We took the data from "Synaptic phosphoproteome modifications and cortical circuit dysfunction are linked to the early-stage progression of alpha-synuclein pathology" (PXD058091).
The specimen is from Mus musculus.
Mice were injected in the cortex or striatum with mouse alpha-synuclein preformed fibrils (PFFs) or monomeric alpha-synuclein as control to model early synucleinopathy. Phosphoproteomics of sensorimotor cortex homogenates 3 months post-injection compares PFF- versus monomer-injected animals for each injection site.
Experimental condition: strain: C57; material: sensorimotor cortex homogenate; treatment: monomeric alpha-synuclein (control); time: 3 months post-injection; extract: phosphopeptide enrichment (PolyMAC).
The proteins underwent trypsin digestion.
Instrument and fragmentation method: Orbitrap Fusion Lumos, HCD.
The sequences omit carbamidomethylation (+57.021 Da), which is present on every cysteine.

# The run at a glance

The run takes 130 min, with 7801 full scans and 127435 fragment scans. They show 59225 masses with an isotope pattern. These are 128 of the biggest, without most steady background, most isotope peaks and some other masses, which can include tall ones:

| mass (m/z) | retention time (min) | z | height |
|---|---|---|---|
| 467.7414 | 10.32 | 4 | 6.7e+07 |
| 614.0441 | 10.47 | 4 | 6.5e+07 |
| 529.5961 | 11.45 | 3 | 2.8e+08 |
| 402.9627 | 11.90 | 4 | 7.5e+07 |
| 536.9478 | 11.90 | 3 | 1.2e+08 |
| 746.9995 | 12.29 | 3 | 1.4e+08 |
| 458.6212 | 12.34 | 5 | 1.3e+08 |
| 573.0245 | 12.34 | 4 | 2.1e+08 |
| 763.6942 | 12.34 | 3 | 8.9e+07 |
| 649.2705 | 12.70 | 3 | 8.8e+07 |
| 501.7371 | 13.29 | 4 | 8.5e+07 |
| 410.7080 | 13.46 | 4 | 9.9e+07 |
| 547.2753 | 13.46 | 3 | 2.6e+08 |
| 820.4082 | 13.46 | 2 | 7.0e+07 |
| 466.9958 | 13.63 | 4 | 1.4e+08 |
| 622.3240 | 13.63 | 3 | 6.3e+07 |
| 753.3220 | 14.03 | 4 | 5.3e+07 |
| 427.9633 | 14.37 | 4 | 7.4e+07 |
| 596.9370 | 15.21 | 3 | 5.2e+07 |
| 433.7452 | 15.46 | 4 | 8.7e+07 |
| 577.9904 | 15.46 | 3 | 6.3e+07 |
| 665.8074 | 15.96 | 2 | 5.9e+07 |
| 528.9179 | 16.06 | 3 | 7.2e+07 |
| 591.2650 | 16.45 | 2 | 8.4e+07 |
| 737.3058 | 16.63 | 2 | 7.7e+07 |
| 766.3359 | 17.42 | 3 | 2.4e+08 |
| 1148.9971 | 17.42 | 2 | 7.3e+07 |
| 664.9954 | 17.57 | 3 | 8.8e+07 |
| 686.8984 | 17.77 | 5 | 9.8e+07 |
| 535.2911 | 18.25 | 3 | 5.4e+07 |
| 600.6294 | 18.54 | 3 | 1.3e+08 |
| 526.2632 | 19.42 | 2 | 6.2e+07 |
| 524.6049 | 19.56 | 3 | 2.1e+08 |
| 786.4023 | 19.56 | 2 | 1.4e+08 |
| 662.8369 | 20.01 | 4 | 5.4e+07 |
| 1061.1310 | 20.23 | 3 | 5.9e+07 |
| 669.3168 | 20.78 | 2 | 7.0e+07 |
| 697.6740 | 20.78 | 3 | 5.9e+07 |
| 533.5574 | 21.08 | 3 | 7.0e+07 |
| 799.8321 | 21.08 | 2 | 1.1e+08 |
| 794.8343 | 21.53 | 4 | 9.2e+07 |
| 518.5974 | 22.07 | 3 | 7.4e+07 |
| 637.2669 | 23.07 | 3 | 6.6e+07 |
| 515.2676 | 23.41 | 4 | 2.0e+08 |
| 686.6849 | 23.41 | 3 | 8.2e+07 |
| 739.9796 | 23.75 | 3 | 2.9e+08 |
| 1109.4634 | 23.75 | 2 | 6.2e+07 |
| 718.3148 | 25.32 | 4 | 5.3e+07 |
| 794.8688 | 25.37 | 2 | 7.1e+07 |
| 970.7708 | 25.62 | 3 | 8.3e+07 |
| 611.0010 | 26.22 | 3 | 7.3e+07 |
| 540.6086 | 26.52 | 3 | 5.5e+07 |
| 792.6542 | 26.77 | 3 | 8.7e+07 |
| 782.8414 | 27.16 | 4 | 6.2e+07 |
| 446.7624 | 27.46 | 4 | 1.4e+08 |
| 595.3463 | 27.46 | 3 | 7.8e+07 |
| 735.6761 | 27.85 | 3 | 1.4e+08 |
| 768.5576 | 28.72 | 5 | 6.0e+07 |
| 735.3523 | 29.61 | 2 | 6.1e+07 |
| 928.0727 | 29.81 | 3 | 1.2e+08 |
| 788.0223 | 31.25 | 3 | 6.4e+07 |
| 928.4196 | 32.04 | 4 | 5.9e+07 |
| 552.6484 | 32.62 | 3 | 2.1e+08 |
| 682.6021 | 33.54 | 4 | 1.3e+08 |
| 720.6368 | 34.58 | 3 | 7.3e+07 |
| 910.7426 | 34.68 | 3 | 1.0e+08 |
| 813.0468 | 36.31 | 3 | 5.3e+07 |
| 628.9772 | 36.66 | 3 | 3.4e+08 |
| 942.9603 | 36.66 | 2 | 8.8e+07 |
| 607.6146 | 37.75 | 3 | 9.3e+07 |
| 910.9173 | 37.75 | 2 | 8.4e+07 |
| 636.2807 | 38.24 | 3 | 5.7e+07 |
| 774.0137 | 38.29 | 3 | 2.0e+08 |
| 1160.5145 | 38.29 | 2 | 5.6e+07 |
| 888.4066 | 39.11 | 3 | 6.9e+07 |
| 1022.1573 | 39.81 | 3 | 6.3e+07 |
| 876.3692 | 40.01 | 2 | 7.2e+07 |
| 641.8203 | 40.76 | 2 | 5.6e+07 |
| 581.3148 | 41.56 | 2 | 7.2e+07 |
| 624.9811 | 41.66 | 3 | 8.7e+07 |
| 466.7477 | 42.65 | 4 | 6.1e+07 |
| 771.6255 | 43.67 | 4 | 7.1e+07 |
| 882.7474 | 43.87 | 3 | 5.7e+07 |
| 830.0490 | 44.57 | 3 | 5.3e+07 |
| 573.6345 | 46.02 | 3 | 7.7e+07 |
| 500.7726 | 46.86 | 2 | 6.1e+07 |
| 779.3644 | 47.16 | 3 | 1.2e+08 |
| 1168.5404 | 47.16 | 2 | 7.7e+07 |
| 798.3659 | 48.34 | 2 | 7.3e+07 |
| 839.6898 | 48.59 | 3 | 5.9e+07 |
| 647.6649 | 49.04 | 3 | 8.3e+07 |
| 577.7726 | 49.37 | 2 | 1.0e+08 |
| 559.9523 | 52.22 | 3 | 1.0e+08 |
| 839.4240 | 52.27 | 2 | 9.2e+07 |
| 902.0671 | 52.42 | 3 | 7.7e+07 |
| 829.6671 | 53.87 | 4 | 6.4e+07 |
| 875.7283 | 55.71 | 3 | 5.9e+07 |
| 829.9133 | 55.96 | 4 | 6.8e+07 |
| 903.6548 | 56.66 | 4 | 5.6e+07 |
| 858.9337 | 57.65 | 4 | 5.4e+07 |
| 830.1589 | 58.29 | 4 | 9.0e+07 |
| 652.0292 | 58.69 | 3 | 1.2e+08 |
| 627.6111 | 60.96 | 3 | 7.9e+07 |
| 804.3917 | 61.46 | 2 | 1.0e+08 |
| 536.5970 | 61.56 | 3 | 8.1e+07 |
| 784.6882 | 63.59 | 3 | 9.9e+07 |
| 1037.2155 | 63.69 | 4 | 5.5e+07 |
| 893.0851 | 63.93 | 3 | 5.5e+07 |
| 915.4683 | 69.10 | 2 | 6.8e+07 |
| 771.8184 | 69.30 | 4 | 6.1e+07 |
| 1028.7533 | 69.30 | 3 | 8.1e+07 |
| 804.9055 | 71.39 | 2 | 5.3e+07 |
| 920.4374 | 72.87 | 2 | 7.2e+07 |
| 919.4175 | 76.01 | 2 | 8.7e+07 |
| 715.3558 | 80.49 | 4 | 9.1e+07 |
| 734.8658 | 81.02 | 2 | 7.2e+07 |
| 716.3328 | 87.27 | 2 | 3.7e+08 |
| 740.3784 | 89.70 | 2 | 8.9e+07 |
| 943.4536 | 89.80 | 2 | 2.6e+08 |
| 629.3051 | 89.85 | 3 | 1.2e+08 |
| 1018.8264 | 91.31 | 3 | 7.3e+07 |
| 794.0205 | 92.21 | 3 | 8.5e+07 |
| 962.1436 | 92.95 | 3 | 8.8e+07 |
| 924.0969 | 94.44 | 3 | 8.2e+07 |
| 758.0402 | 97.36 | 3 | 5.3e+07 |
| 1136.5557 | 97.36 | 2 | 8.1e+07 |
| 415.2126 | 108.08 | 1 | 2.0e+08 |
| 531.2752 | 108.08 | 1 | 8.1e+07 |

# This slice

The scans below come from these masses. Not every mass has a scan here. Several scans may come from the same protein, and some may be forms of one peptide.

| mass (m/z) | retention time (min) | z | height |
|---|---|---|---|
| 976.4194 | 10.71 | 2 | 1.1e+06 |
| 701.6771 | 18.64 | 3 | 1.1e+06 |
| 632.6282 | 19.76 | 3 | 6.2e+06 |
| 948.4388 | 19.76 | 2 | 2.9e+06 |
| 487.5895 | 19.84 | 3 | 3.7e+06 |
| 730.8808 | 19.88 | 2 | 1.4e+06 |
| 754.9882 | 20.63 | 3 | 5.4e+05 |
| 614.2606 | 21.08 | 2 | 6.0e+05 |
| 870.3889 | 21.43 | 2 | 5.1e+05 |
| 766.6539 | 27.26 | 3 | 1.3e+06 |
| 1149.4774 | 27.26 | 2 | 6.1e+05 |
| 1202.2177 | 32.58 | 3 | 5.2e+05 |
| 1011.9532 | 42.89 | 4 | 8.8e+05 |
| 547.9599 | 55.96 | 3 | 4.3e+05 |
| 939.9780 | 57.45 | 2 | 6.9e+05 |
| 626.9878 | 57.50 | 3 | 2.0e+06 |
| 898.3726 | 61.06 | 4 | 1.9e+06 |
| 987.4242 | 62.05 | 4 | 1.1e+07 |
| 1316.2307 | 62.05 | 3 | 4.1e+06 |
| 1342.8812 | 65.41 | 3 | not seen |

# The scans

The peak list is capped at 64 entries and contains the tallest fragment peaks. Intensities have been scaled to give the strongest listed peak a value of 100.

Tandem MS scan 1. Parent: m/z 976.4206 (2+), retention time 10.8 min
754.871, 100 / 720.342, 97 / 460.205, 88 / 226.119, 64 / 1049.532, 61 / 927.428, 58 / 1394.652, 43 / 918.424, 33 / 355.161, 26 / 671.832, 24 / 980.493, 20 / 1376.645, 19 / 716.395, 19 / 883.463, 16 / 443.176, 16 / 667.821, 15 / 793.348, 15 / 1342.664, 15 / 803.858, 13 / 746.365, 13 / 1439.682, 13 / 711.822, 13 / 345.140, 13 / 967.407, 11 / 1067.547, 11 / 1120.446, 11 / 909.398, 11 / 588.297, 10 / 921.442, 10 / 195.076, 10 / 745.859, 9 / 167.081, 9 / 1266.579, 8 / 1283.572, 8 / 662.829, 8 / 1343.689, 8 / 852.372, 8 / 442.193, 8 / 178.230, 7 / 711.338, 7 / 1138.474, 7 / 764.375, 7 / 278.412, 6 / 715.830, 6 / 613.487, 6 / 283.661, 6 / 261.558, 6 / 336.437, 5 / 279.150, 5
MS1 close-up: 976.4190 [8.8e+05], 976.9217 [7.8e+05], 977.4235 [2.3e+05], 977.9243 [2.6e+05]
Labelled peaks:
y_13-H3PO4²⁺	754.87
y_4	460.21
int(PQ)	226.12
parent-H3PO4²⁺	927.43
b_12-H3PO4	1394.65
int(PQE)	355.16
y_11²⁺	671.83
y_6	716.40
b_4	443.18
y_11	1342.66
y_13²⁺	803.86
b_13-H3PO4²⁺	746.37
y_3-H2O	345.14
parent-H2O²⁺	967.41
y_5	588.30
y_11-H2O²⁺	662.83
y_14-H2O²⁺	852.37
y_4-H2O	442.19
b_10-H3PO4	1138.47
Best candidate: ETDPS(ph)PEERDKKPQES
Chance of being right: 90%

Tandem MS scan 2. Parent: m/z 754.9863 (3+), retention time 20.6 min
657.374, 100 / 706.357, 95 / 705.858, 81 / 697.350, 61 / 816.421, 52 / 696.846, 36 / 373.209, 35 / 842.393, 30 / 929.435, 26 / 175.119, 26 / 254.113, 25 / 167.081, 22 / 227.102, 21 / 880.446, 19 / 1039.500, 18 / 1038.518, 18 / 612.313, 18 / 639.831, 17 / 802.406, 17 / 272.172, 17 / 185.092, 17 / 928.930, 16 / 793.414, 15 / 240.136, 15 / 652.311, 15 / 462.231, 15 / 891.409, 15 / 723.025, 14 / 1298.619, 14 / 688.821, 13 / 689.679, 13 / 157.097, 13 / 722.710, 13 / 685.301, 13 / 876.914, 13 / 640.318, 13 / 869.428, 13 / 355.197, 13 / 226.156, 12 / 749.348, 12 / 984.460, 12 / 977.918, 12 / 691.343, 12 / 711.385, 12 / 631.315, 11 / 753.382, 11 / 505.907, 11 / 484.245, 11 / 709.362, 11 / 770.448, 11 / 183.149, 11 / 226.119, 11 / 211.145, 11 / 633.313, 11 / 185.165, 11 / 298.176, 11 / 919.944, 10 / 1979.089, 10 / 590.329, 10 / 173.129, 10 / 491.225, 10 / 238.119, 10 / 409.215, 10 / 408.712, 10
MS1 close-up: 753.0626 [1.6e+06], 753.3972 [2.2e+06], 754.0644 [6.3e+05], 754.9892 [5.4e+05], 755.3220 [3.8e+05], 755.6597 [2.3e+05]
Labelled peaks:
y_7	816.42
y_1	175.12
y_4	462.23
y_18-H3PO4²⁺	977.92
a_2	183.15
b_2	211.15
b_3	298.18
y_5	590.33
y_7²⁺ isotope	409.22
y_7²⁺	408.71
Best candidate: LPSSPAS(ph)PS(ph)PKGT(ph)PEKASER
Chance of being right: 30%
Other possibilities: LPSS(ph)PASPS(ph)PKGT(ph)PEKASER (prob. 20%); LPSS(ph)PAS(ph)PSPKGT(ph)PEKASER (prob. 20%); LPSS(ph)PAS(ph)PS(ph)PKGTPEKASER (prob. 10%); something else (prob. 20%)
These differ only in where the modification sits.

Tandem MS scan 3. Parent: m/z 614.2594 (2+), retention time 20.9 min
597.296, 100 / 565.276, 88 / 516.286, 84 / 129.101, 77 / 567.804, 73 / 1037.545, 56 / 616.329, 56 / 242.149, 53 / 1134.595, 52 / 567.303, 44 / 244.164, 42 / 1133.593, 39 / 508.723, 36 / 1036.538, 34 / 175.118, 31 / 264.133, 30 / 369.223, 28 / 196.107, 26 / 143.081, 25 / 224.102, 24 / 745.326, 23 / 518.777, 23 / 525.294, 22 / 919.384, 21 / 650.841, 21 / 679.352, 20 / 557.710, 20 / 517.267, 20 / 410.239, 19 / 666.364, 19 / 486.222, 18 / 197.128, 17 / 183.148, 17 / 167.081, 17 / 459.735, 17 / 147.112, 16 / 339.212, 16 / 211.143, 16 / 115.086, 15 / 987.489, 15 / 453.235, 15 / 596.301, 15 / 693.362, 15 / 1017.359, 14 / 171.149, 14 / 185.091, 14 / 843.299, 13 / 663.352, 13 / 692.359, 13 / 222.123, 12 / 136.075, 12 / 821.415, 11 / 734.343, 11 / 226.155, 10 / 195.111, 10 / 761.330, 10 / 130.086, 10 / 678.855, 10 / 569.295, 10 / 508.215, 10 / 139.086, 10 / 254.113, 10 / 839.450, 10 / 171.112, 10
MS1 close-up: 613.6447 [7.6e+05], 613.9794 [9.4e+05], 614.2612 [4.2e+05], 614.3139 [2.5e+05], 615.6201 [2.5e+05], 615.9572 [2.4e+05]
Labelled peaks:
y_1-H2O	129.10
y_2	244.16
y_10-H3PO4²⁺	508.72
y_7-H3PO4	745.33
y_9-H3PO4	919.38
y_10²⁺	557.71
y_4-H3PO4	410.24
a_2	183.15
y_1	147.11
b_2	211.14
y_9	1017.36
y_7	843.30
y_2-H2O	226.16
y_1-NH3	130.09
y_4	508.22
Best candidate: LPSSPAS(ph)PS(ph)PK
Chance of being right: 95%

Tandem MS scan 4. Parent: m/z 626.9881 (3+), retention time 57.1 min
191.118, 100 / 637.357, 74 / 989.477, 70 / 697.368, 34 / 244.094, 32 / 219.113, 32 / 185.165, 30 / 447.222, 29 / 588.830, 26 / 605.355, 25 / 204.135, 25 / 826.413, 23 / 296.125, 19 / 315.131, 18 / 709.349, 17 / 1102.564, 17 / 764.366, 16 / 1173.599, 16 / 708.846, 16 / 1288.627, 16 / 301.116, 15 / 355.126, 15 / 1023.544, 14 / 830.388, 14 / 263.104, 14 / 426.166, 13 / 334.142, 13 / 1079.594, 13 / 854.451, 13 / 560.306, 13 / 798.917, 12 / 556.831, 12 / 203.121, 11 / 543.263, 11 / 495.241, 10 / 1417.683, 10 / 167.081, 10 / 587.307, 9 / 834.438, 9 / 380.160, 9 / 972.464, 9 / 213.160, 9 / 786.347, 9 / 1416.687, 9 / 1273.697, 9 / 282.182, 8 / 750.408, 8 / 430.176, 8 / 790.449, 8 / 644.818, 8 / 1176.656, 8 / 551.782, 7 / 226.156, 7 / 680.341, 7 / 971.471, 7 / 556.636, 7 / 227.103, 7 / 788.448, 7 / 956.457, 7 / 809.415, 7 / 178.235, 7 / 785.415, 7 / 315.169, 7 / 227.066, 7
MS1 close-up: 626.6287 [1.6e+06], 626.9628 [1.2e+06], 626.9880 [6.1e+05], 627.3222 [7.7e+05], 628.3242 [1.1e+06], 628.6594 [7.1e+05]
Labelled peaks:
y_12²⁺	637.36
a_2	185.17
y_11²⁺	588.83
y_12-CH4SO²⁺	605.36
y_10	1079.59
y_8	854.45
y_11-CH4SO²⁺	556.83
b_3	380.16
b_2	213.16
y_12	1273.70
b_3-H3PO4	282.18
y_14²⁺	750.41
y_8-CH4SO	790.45
y_11	1176.66
Best candidate: LVS(ph)PEPPPKGFLVM(ox)GSK
Chance of being right: 90%

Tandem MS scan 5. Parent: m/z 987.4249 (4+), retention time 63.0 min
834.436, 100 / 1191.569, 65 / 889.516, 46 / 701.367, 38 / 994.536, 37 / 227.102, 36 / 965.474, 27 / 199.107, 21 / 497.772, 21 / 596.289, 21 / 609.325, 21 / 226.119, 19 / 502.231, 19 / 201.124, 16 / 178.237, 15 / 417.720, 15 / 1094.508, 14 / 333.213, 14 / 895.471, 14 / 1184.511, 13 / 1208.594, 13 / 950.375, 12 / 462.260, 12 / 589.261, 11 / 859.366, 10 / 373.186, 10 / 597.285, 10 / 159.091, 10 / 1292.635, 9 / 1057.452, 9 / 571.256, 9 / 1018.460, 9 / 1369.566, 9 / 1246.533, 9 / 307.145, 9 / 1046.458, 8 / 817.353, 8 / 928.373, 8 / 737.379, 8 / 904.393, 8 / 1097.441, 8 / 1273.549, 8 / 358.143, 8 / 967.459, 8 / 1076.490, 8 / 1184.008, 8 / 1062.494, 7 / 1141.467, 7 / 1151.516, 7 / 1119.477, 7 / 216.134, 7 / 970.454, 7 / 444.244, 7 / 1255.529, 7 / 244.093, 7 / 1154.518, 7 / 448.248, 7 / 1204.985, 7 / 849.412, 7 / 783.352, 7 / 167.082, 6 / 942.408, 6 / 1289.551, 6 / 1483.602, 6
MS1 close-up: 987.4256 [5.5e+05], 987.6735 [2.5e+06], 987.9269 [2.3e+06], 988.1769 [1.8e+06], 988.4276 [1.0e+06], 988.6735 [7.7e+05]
Labelled peaks:
y_7	834.44
y_10	1191.57
int(PE)	227.10
y_8	965.47
b_4-NH3²⁺	199.11
y_10²⁺	596.29
y_5	609.33
int(PQ)	226.12
int(PQFE)	502.23
a_2	201.12
y_7²⁺	417.72
y_9	1094.51
y_3	333.21
y_21²⁺ isotope	1184.51
y_4	462.26
int(PQFES)	589.26
int(PQF)	373.19
y_11	1292.64
y_18²⁺	1018.46
b_14-H3PO4	1369.57
y_6	737.38
int(PEM)	358.14
y_9-H2O	1076.49
y_21²⁺	1184.01
y_20²⁺	1119.48
y_4-H2O	444.24
b_12-H3PO4	1255.53
Best candidate: DLKGPS(ph)SQEDESGGLEDSPDRGACSTPEMPQFESVK
Chance of being right: 40%
Other possibilities: DLKGPSS(ph)QEDESGGLEDSPDRGACSTPEMPQFESVK (prob. 30%); DLKGPSSQEDES(ph)GGLEDSPDRGACSTPEMPQFESVK (prob. 10%); DLKGPSSQEDESGGLEDS(ph)PDRGACSTPEMPQFESVK (prob. 5%)
These differ only in where the modification sits.

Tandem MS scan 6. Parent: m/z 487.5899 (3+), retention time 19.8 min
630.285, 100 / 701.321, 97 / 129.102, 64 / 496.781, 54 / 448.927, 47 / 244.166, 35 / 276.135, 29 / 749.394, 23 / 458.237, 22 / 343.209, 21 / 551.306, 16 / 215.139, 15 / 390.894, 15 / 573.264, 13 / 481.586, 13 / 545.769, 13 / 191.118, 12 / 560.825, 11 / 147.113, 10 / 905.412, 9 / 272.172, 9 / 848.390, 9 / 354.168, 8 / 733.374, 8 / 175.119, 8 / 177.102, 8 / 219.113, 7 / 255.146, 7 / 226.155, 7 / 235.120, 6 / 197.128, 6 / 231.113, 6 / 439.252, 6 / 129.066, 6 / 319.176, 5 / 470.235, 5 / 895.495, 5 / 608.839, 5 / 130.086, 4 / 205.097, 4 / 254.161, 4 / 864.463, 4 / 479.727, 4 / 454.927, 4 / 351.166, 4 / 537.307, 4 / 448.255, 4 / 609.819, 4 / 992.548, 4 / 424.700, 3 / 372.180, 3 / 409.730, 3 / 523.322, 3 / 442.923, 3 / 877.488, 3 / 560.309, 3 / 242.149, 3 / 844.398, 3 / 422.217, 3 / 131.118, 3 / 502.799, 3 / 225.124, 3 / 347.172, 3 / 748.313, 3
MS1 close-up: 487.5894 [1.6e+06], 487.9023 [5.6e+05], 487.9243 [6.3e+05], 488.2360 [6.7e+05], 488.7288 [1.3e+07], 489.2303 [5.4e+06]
Labelled peaks:
y_6	630.29
y_7	701.32
int(AGF)	276.14
y_4	458.24
y_3	343.21
y_5	573.26
parent-H2O³⁺	481.59
y_9	905.41
y_2	272.17
y_8	848.39
y_1	175.12
y_2-NH3	255.15
y_2-H2O	254.16
y_10-H2O²⁺	479.73
y_7²⁺	351.17
y_8²⁺	424.70
int(AGFA)	347.17
Best candidate: SGLVKAGFAGDDAPR
Chance of being right: 99%

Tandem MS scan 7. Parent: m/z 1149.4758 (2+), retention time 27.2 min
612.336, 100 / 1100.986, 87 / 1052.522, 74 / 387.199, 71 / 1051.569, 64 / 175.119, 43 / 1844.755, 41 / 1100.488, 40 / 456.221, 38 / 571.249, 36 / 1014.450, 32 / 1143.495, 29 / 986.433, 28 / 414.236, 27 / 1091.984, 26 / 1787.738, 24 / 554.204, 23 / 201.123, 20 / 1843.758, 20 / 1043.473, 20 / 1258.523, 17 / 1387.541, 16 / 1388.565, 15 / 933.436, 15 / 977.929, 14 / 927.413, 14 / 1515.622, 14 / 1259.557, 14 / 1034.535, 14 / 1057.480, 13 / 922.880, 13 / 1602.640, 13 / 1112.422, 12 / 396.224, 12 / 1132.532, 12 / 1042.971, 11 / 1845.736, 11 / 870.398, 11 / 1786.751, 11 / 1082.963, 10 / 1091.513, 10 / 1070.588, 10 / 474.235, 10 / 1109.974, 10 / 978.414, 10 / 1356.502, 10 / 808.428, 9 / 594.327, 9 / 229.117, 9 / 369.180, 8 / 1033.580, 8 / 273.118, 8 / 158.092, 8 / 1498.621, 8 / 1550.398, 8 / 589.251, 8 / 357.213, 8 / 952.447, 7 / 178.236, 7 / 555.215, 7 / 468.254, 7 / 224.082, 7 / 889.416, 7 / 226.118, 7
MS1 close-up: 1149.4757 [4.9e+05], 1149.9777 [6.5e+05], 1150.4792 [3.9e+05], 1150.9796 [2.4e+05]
Labelled peaks:
parent-H3PO4²⁺ isotope	1100.99
y_3	387.20
y_1	175.12
y_18-H3PO4 isotope	1844.76
parent-H3PO4²⁺	1100.49
y_4-H3PO4	456.22
y_5-H3PO4	571.25
y_10-H3PO4	1014.45
y_11-H3PO4	1143.50
y_19-H3PO4²⁺	986.43
b_4	414.24
y_4	554.20
a_2	201.12
y_18-H3PO4	1843.76
y_20-H3PO4²⁺ isotope	1043.47
y_12-H3PO4	1258.52
y_13-H3PO4	1387.54
y_9-H3PO4	927.41
y_14-H3PO4	1515.62
b_10	1057.48
y_15-H3PO4	1602.64
y_10	1112.42
b_4-H2O	396.22
y_20-H3PO4²⁺	1042.97
y_8-H3PO4	870.40
y_17-H3PO4	1786.75
y_20-H2O²⁺	1082.96
y_12	1356.50
b_2	229.12
y_2-NH3	273.12
y_1-NH3	158.09
b_3	357.21
Best candidate: DLKGPSSQEDESGGLEDS(ph)PDR
Chance of being right: 99%

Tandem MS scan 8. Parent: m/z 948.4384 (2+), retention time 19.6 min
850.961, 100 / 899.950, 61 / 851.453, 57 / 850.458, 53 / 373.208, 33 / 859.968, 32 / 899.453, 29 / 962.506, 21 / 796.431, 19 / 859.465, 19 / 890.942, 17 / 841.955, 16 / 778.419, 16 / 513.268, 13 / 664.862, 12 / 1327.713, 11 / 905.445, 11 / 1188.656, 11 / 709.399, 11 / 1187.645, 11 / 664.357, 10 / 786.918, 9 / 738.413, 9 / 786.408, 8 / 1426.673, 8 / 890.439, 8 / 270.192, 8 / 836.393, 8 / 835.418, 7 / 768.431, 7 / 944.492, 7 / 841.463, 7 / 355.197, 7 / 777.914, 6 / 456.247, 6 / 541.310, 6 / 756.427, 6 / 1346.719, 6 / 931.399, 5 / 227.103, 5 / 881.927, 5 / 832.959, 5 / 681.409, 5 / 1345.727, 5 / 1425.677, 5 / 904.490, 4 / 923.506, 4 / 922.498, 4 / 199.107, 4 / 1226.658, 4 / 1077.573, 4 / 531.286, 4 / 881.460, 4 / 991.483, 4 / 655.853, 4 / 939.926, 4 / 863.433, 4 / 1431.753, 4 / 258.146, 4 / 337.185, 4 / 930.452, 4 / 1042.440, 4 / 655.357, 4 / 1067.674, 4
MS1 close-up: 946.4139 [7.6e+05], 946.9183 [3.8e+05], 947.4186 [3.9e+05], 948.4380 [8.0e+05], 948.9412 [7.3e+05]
Labelled peaks:
parent-H3PO4²⁺ isotope	899.95
y_3	373.21
parent-H3PO4²⁺	899.45
b_10-H3PO4	962.51
b_8	796.43
b_8-H2O	778.42
y_5-H3PO4	513.27
b_12-H3PO4 isotope	1188.66
b_7	709.40
b_12-H3PO4	1187.65
y_7-H3PO4	738.41
b_2	270.19
y_7	836.39
a_8	768.43
y_3-H2O	355.20
y_4-H3PO4	456.25
b_5	541.31
b_14-H3PO4	1425.68
parent-NH3²⁺	939.93
y_2-H2O	258.15
Best candidate: RLPSSPASPS(ph)PKGT(ph)PEK
Chance of being right: 90%
Other possibilities: RLPSSPAS(ph)PSPKGT(ph)PEK (prob. 5%)
These differ only in where the modification sits.

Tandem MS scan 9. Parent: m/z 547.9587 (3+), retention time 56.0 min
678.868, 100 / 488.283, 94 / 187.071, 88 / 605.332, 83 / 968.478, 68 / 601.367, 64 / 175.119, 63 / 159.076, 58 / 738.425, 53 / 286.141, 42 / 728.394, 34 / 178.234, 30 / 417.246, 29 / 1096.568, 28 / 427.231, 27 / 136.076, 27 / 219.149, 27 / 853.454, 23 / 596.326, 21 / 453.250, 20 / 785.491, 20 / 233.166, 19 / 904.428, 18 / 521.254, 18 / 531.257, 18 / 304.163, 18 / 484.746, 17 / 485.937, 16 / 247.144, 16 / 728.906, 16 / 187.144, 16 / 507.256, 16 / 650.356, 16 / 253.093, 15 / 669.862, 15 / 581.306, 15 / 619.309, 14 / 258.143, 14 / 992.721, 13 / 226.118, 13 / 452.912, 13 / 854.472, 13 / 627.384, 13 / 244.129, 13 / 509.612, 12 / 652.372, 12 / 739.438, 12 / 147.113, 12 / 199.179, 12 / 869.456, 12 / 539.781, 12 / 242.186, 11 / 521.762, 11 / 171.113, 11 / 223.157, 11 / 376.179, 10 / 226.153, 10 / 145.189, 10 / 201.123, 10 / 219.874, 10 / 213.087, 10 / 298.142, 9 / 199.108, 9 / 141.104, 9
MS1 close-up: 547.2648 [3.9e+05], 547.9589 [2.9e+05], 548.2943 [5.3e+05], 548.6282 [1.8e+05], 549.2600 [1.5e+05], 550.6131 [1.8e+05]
Labelled peaks:
y_11²⁺	678.87
y_4	488.28
b_2	187.07
y_10²⁺	605.33
y_8	968.48
y_5	601.37
y_1	175.12
a_2	159.08
y_6	738.43
b_3	286.14
y_12²⁺	728.39
y_3	417.25
y_9	1096.57
y_7²⁺	427.23
int(VF-CO)	219.15
y_7	853.45
y_10-H2O²⁺	596.33
y_11³⁺ isotope	453.25
b_9²⁺	521.25
y_2	304.16
y_8²⁺	484.75
y_12³⁺	485.94
int(VF)	247.14
int(N(deam)H)	253.09
b_12²⁺	669.86
a_3	258.14
y_11³⁺	452.91
int(KD)	244.13
y_13³⁺	509.61
y_9-H2O²⁺	539.78
int(LK)	242.19
int(AV)	171.11
Best candidate: DAVFLKDN(deam)HLAIER
Chance of being right: 99%

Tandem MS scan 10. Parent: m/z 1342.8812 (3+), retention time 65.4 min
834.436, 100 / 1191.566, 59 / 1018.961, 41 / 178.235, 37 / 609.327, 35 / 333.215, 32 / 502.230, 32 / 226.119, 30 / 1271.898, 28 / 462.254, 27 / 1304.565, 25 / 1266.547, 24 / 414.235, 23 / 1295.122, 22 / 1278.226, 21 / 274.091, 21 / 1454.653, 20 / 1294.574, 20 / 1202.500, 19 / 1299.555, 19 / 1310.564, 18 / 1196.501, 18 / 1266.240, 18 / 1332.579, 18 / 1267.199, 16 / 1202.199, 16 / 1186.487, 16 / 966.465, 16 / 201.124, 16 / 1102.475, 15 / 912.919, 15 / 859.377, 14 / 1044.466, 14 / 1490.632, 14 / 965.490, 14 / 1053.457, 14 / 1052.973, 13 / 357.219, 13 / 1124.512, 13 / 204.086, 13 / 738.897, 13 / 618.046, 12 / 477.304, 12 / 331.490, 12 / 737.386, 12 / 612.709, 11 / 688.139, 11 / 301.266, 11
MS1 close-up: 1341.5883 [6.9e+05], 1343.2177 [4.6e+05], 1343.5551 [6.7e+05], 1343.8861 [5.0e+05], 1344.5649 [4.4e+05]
Labelled peaks:
y_7	834.44
y_10	1191.57
y_5	609.33
y_3	333.22
int(PQFE)	502.23
y_4	462.25
b_4	414.24
a_2	201.12
y_8	965.49
y_19-H3PO4²⁺	1052.97
b_3	357.22
y_6	737.39
Best candidate: DLKGPS(ph)SQEDESGGLEDS(ph)PDRGACSTPEMPQFESVK
Chance of being right: 15%
Other possibilities: DLKGPSS(ph)QEDESGGLEDS(ph)PDRGACSTPEMPQFESVK (prob. 15%); DLKGPS(ph)SQEDESGGLEDSPDRGACST(ph)PEMPQFESVK (prob. 15%); DLKGPSS(ph)QEDESGGLEDSPDRGACST(ph)PEMPQFESVK (prob. 15%); something else (prob. 40%)
These differ only in where the modification sits.

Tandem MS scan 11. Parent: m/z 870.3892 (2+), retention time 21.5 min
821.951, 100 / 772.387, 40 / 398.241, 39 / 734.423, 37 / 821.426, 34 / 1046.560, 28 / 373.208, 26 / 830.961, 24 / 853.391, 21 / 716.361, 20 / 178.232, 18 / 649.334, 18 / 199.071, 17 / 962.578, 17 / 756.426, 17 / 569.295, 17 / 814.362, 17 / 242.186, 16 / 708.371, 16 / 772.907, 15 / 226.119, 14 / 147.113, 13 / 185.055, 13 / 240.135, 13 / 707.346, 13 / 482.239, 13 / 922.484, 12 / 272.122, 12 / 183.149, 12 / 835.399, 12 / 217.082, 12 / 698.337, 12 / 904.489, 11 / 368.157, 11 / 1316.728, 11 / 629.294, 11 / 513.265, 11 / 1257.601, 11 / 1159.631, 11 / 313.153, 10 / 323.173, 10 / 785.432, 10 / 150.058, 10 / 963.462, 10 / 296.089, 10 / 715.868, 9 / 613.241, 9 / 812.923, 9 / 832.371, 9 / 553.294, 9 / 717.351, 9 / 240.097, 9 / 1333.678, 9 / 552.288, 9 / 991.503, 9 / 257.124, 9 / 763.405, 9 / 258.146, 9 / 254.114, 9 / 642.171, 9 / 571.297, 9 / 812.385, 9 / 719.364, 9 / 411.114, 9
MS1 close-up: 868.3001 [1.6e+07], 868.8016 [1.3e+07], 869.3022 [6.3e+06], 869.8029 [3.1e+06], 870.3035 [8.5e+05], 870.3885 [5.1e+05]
Labelled peaks:
y_3	373.21
y_7	756.43
y_1	147.11
y_9-H3PO4	922.48
a_2	183.15
y_12-H3PO4²⁺	629.29
y_5-H2O	513.27
y_12-H3PO4	1257.60
b_6	553.29
y_2-H2O	258.15
b_8-H3PO4	719.36
Best candidate: LPSSPAS(ph)PS(ph)PKGTPEK
Chance of being right: 85%
Other possibilities: something else (prob. 15%)
Likely also present: GGTPPQQQQQQQQQPGASPPAAPGPK/3 at m/z 870.10, with b_4 313.15, y_4 398.24, y_8 734.42, y_12 1046.56

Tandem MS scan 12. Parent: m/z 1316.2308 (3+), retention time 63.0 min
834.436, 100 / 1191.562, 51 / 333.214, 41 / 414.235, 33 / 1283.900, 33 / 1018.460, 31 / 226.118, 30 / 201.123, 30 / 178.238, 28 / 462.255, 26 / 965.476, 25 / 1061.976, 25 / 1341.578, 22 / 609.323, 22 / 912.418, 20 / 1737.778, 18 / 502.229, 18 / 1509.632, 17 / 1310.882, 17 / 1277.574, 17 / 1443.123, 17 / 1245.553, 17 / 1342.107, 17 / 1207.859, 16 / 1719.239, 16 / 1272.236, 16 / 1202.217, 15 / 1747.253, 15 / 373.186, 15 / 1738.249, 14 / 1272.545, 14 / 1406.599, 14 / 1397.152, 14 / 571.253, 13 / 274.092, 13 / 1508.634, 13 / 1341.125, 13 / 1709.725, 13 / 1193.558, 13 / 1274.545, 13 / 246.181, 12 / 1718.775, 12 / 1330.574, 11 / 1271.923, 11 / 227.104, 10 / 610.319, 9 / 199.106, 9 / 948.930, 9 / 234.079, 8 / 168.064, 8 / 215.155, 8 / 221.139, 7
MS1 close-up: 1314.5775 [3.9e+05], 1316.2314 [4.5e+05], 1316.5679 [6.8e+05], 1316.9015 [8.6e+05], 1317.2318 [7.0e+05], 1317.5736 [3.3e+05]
Labelled peaks:
y_7	834.44
y_10	1191.56
y_3	333.21
b_4	414.24
y_18²⁺	1018.46
int(PQ)	226.12
a_2	201.12
y_4	462.26
y_8	965.48
y_5	609.32
y_16²⁺	912.42
int(PQFE)	502.23
int(PQF)	373.19
y_2	246.18
b_13	1330.57
int(PE)	227.10
b_4-NH3²⁺	199.11
Best candidate: DLKGPSSQEDESGGLEDS(ph)PDRGACSTPEMPQFESVK
Chance of being right: 40%
Other possibilities: DLKGPSS(ph)QEDESGGLEDSPDRGACSTPEMPQFESVK (prob. 15%); DLKGPS(ph)SQEDESGGLEDSPDRGACSTPEMPQFESVK (prob. 15%); DLKGPSSQEDES(ph)GGLEDSPDRGACSTPEMPQFESVK (prob. 10%)
These differ only in where the modification sits.

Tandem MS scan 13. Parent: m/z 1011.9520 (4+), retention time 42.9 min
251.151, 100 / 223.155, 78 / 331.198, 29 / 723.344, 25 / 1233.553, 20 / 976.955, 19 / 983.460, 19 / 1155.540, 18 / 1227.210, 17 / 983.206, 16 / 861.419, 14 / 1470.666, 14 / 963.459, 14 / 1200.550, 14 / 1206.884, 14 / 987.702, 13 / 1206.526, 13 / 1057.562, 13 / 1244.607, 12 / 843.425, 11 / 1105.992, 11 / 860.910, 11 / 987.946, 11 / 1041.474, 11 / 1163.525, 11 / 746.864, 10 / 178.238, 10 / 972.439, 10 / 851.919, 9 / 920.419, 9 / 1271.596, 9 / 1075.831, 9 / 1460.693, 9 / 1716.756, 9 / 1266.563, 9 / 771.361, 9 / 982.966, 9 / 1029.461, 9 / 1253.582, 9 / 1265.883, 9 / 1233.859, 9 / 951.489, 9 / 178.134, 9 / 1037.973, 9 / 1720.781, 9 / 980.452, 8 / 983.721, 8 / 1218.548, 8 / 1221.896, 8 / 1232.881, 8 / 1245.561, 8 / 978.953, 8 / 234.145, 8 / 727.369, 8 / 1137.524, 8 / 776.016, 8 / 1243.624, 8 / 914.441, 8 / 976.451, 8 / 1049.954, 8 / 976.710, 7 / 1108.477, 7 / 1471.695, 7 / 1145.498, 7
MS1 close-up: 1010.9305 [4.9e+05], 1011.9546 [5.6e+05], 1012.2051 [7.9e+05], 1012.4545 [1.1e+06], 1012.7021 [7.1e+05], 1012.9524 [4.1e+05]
Labelled peaks:
b_2	251.15
a_2	223.16
y_3	331.20
b_6	723.34
y_10	1155.54
y_13	1470.67
b_8-NH3	963.46
y_10-H3PO4	1057.56
b_15²⁺	860.91
b_18²⁺	1041.47
b_13²⁺	746.86
b_15-H2O²⁺	851.92
b_30²⁺	1716.76
y_2	234.15
y_10-H2O	1137.52
y_12-H3PO4	1243.62
Best candidate: HLTQQDTRPAEQSLDMDDKDYSEADGLSERTT(ph)PSK
Chance of being right: 55%
Other possibilities: HLTQQDTRPAEQSLDMDDKDYSEADGLS(ph)ERTTPSK (prob. 20%); HLTQQDTRPAEQSLDMDDKDYSEADGLSERT(ph)TPSK (prob. 15%)
These differ only in where the modification sits.

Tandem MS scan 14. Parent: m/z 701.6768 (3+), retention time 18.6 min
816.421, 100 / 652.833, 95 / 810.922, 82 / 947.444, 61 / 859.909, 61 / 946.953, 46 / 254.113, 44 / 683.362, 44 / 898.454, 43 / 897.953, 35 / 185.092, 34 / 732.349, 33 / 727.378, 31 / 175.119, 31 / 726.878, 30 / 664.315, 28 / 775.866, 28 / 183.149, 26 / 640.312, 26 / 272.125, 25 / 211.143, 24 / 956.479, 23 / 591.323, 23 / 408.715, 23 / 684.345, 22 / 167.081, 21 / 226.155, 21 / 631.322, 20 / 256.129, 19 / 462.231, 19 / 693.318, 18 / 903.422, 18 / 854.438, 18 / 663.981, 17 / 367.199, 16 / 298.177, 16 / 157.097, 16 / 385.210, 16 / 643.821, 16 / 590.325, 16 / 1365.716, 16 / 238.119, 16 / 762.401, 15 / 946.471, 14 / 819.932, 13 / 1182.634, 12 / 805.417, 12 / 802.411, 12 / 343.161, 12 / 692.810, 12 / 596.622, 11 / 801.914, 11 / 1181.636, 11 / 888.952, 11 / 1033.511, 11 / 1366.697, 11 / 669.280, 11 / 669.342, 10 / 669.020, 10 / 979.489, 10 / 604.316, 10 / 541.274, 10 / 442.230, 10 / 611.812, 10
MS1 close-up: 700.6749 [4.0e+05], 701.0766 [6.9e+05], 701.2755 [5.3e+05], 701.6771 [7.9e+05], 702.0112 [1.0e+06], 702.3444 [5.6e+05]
Labelled peaks:
y_7	816.42
y_16-H3PO4²⁺	810.92
y_16²⁺	859.91
y_18²⁺	946.95
int(PSS-H2O)	254.11
y_13-H3PO4²⁺	683.36
y_18-H3PO4²⁺ isotope	898.45
y_18-H3PO4²⁺	897.95
int(PS)	185.09
y_13²⁺	732.35
y_14-H3PO4²⁺ isotope	727.38
y_1	175.12
y_14-H3PO4²⁺	726.88
y_19³⁺ isotope	664.32
y_14²⁺	775.87
a_2	183.15
y_11²⁺	640.31
int(PSS)	272.13
b_2	211.14
y_9-H3PO4	956.48
y_11-H3PO4²⁺	591.32
y_7²⁺	408.72
int(PS-H2O)	167.08
int(PK)	226.16
int(SPA)	256.13
y_4	462.23
y_17²⁺	903.42
y_17-H3PO4²⁺	854.44
y_19³⁺	663.98
b_4-H2O	367.20
b_3	298.18
int(PS-CO)	157.10
b_4	385.21
y_5	590.33
y_13-H3PO4	1365.72
int(SPA-H2O)	238.12
y_15-H3PO4²⁺	762.40
y_19-H3PO4²⁺	946.47
y_11-H3PO4 isotope	1182.63
int(SSPA)	343.16
y_11-H3PO4	1181.64
parent-H3PO4³⁺	669.02
Best candidate: LPSSPASPSPKGT(ph)PEKASER
Chance of being right: 99%

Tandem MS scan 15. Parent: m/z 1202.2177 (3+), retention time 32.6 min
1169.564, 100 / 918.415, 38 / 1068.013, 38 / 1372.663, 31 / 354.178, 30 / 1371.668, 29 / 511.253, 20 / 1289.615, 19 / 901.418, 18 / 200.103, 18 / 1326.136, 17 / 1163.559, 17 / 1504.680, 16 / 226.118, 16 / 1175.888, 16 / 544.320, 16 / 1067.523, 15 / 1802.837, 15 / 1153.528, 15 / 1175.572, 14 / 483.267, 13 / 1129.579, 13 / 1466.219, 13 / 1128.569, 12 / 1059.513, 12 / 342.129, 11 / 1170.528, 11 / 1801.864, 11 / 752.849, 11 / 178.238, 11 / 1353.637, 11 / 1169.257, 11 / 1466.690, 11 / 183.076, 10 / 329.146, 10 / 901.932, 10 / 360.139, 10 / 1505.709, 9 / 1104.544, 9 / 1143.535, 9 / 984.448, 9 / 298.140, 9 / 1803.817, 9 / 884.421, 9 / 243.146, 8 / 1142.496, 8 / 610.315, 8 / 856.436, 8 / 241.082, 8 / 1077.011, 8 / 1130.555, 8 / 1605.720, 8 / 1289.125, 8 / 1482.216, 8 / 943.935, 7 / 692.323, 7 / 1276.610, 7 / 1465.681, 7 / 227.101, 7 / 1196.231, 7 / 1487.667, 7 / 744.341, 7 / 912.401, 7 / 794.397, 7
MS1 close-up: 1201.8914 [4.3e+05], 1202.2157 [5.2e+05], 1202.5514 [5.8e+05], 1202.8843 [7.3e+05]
Labelled peaks:
parent-H3PO4³⁺	1169.56
y_8	918.42
int(PQQ)	354.18
int(PEAAAA)	511.25
y_17²⁺	901.42
b_2	200.10
y_14	1504.68
int(PAG)	226.12
b_18-H3PO4	1802.84
int(EET-H2O)	342.13
y_17	1801.86
y_14²⁺	752.85
b_2-NH3	183.08
b_3	329.15
int(EET)	360.14
int(PEA)	298.14
y_10	1142.50
y_15	1605.72
y_6	692.32
parent-H2O³⁺	1196.23
y_14-NH3	1487.67
y_14-NH3²⁺	744.34
b_8	912.40
Best candidate: AQEETPQQPEAAAAVTT(ph)PVTPAGHSHPETNSNEK
Chance of being right: 65%
Other possibilities: AQEETPQQPEAAAAVT(ph)TPVTPAGHSHPETNSNEK (prob. 15%); AQEET(ph)PQQPEAAAAVTTPVTPAGHSHPETNSNEK (prob. 5%)
These differ only in where the modification sits.

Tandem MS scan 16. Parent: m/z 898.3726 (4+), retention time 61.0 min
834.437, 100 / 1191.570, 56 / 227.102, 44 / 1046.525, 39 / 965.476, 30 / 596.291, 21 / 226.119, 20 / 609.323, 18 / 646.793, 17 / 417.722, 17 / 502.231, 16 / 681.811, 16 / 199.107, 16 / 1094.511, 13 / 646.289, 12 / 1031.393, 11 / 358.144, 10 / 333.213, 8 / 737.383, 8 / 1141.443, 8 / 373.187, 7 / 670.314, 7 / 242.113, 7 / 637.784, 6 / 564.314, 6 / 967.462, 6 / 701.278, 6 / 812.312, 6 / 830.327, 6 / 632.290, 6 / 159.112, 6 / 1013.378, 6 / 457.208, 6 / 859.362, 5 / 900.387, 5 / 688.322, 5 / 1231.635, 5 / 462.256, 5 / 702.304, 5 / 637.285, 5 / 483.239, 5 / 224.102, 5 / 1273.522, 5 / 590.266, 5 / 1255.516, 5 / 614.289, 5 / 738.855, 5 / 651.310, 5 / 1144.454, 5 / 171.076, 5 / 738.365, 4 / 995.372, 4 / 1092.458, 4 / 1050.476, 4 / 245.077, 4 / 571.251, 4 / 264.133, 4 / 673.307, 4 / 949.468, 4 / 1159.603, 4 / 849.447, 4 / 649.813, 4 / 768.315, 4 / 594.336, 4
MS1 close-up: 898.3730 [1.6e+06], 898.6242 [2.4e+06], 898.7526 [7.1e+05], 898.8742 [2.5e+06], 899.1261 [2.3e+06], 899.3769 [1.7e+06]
Labelled peaks:
y_7	834.44
y_10	1191.57
int(PE)	227.10
y_8	965.48
y_10²⁺	596.29
int(PQ)	226.12
y_5	609.32
y_7²⁺	417.72
int(PQFE)	502.23
y_12-NH3²⁺	681.81
int(TP)	199.11
y_9	1094.51
b_11	1031.39
int(PEM)	358.14
y_3	333.21
y_6	737.38
int(PQF)	373.19
b_3	242.11
b_7	701.28
b_8-H2O	812.31
b_8	830.33
b_11-H2O	1013.38
b_5	457.21
y_4	462.26
y_8²⁺	483.24
b_3-H2O	224.10
b_13	1273.52
b_13-H2O	1255.52
int(ED)	245.08
Best candidate: GPSSQEDESGGLEDS(ph)PDRGACSTPEMPQFESVK
Chance of being right: 65%
Other possibilities: GPSSQEDESGGLEDSPDRGACST(ph)PEMPQFESVK (prob. 10%); GPSSQEDESGGLEDSPDRGACS(ph)TPEMPQFESVK (prob. 10%)
These differ only in where the modification sits.

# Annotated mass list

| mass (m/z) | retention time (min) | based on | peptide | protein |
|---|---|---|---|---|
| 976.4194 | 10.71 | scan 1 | ETDPS(ph)PEERDKKPQES | Epb41l1 |
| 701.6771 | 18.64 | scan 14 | LPSSPASPSPKGT(ph)PEKASER | Epb41l1 |
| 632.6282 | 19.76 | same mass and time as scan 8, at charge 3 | RLPSSPASPS(ph)PKGT(ph)PEK (site uncertain) | Epb41l1 |
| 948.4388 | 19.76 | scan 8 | RLPSSPASPS(ph)PKGT(ph)PEK (site uncertain) | Epb41l1 |
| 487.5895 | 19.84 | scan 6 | SGLVKAGFAGDDAPR | Acta1 (or a close relative) |
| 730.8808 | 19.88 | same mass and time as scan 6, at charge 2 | SGLVKAGFAGDDAPR | Acta1 (or a close relative) |
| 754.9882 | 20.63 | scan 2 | LPSSPAS(ph)PS(ph)PKGT(ph)PEKASER (only a guess) | Epb41l1, if the peptide is right |
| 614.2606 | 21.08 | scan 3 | LPSSPAS(ph)PS(ph)PK | Epb41l1 |
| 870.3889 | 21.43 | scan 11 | LPSSPAS(ph)PS(ph)PKGTPEK | Epb41l1 |
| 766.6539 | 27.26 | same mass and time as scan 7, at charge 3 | DLKGPSSQEDESGGLEDS(ph)PDR | Epb41l1 |
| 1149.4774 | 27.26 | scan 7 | DLKGPSSQEDESGGLEDS(ph)PDR | Epb41l1 |
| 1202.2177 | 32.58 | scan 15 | AQEETPQQPEAAAAVTT(ph)PVTPAGHSHPETNSNEK (site uncertain) | Epb41l1 |
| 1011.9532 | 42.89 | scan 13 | HLTQQDTRPAEQSLDMDDKDYSEADGLSERTT(ph)PSK (site uncertain) | Epb41l1 |
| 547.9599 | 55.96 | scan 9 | DAVFLKDN(deam)HLAIER | Epb41l1 |
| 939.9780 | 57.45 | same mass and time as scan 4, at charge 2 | LVS(ph)PEPPPKGFLVM(ox)GSK | Epb41l1 |
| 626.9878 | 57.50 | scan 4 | LVS(ph)PEPPPKGFLVM(ox)GSK | Epb41l1 |
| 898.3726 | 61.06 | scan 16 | GPSSQEDESGGLEDS(ph)PDRGACSTPEMPQFESVK (site uncertain) | Epb41l1 |
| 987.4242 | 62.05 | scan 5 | DLKGPS(ph)SQEDESGGLEDSPDRGACSTPEMPQFESVK (site uncertain) | Epb41l1 |
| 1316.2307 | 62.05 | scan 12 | DLKGPSSQEDESGGLEDS(ph)PDRGACSTPEMPQFESVK (site uncertain) | Epb41l1 |
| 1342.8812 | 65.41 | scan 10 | DLKGPS(ph)SQEDESGGLEDS(ph)PDRGACSTPEMPQFESVK (only a guess) | Epb41l1, if the peptide is right |

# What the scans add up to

- Scans 1, 3, 4, 5, 7, 8, 9, 11, 12, 13, 14, 15 and 16: 12 peptides of Band 4.1-like protein 1 (Epb41l1, Q9Z2H5). These scans cover residues 14-82, 376-392, 537-557, 590-603, 660-695 and 864-879 of its 879 residues. Scans 2 and 10 may belong here too.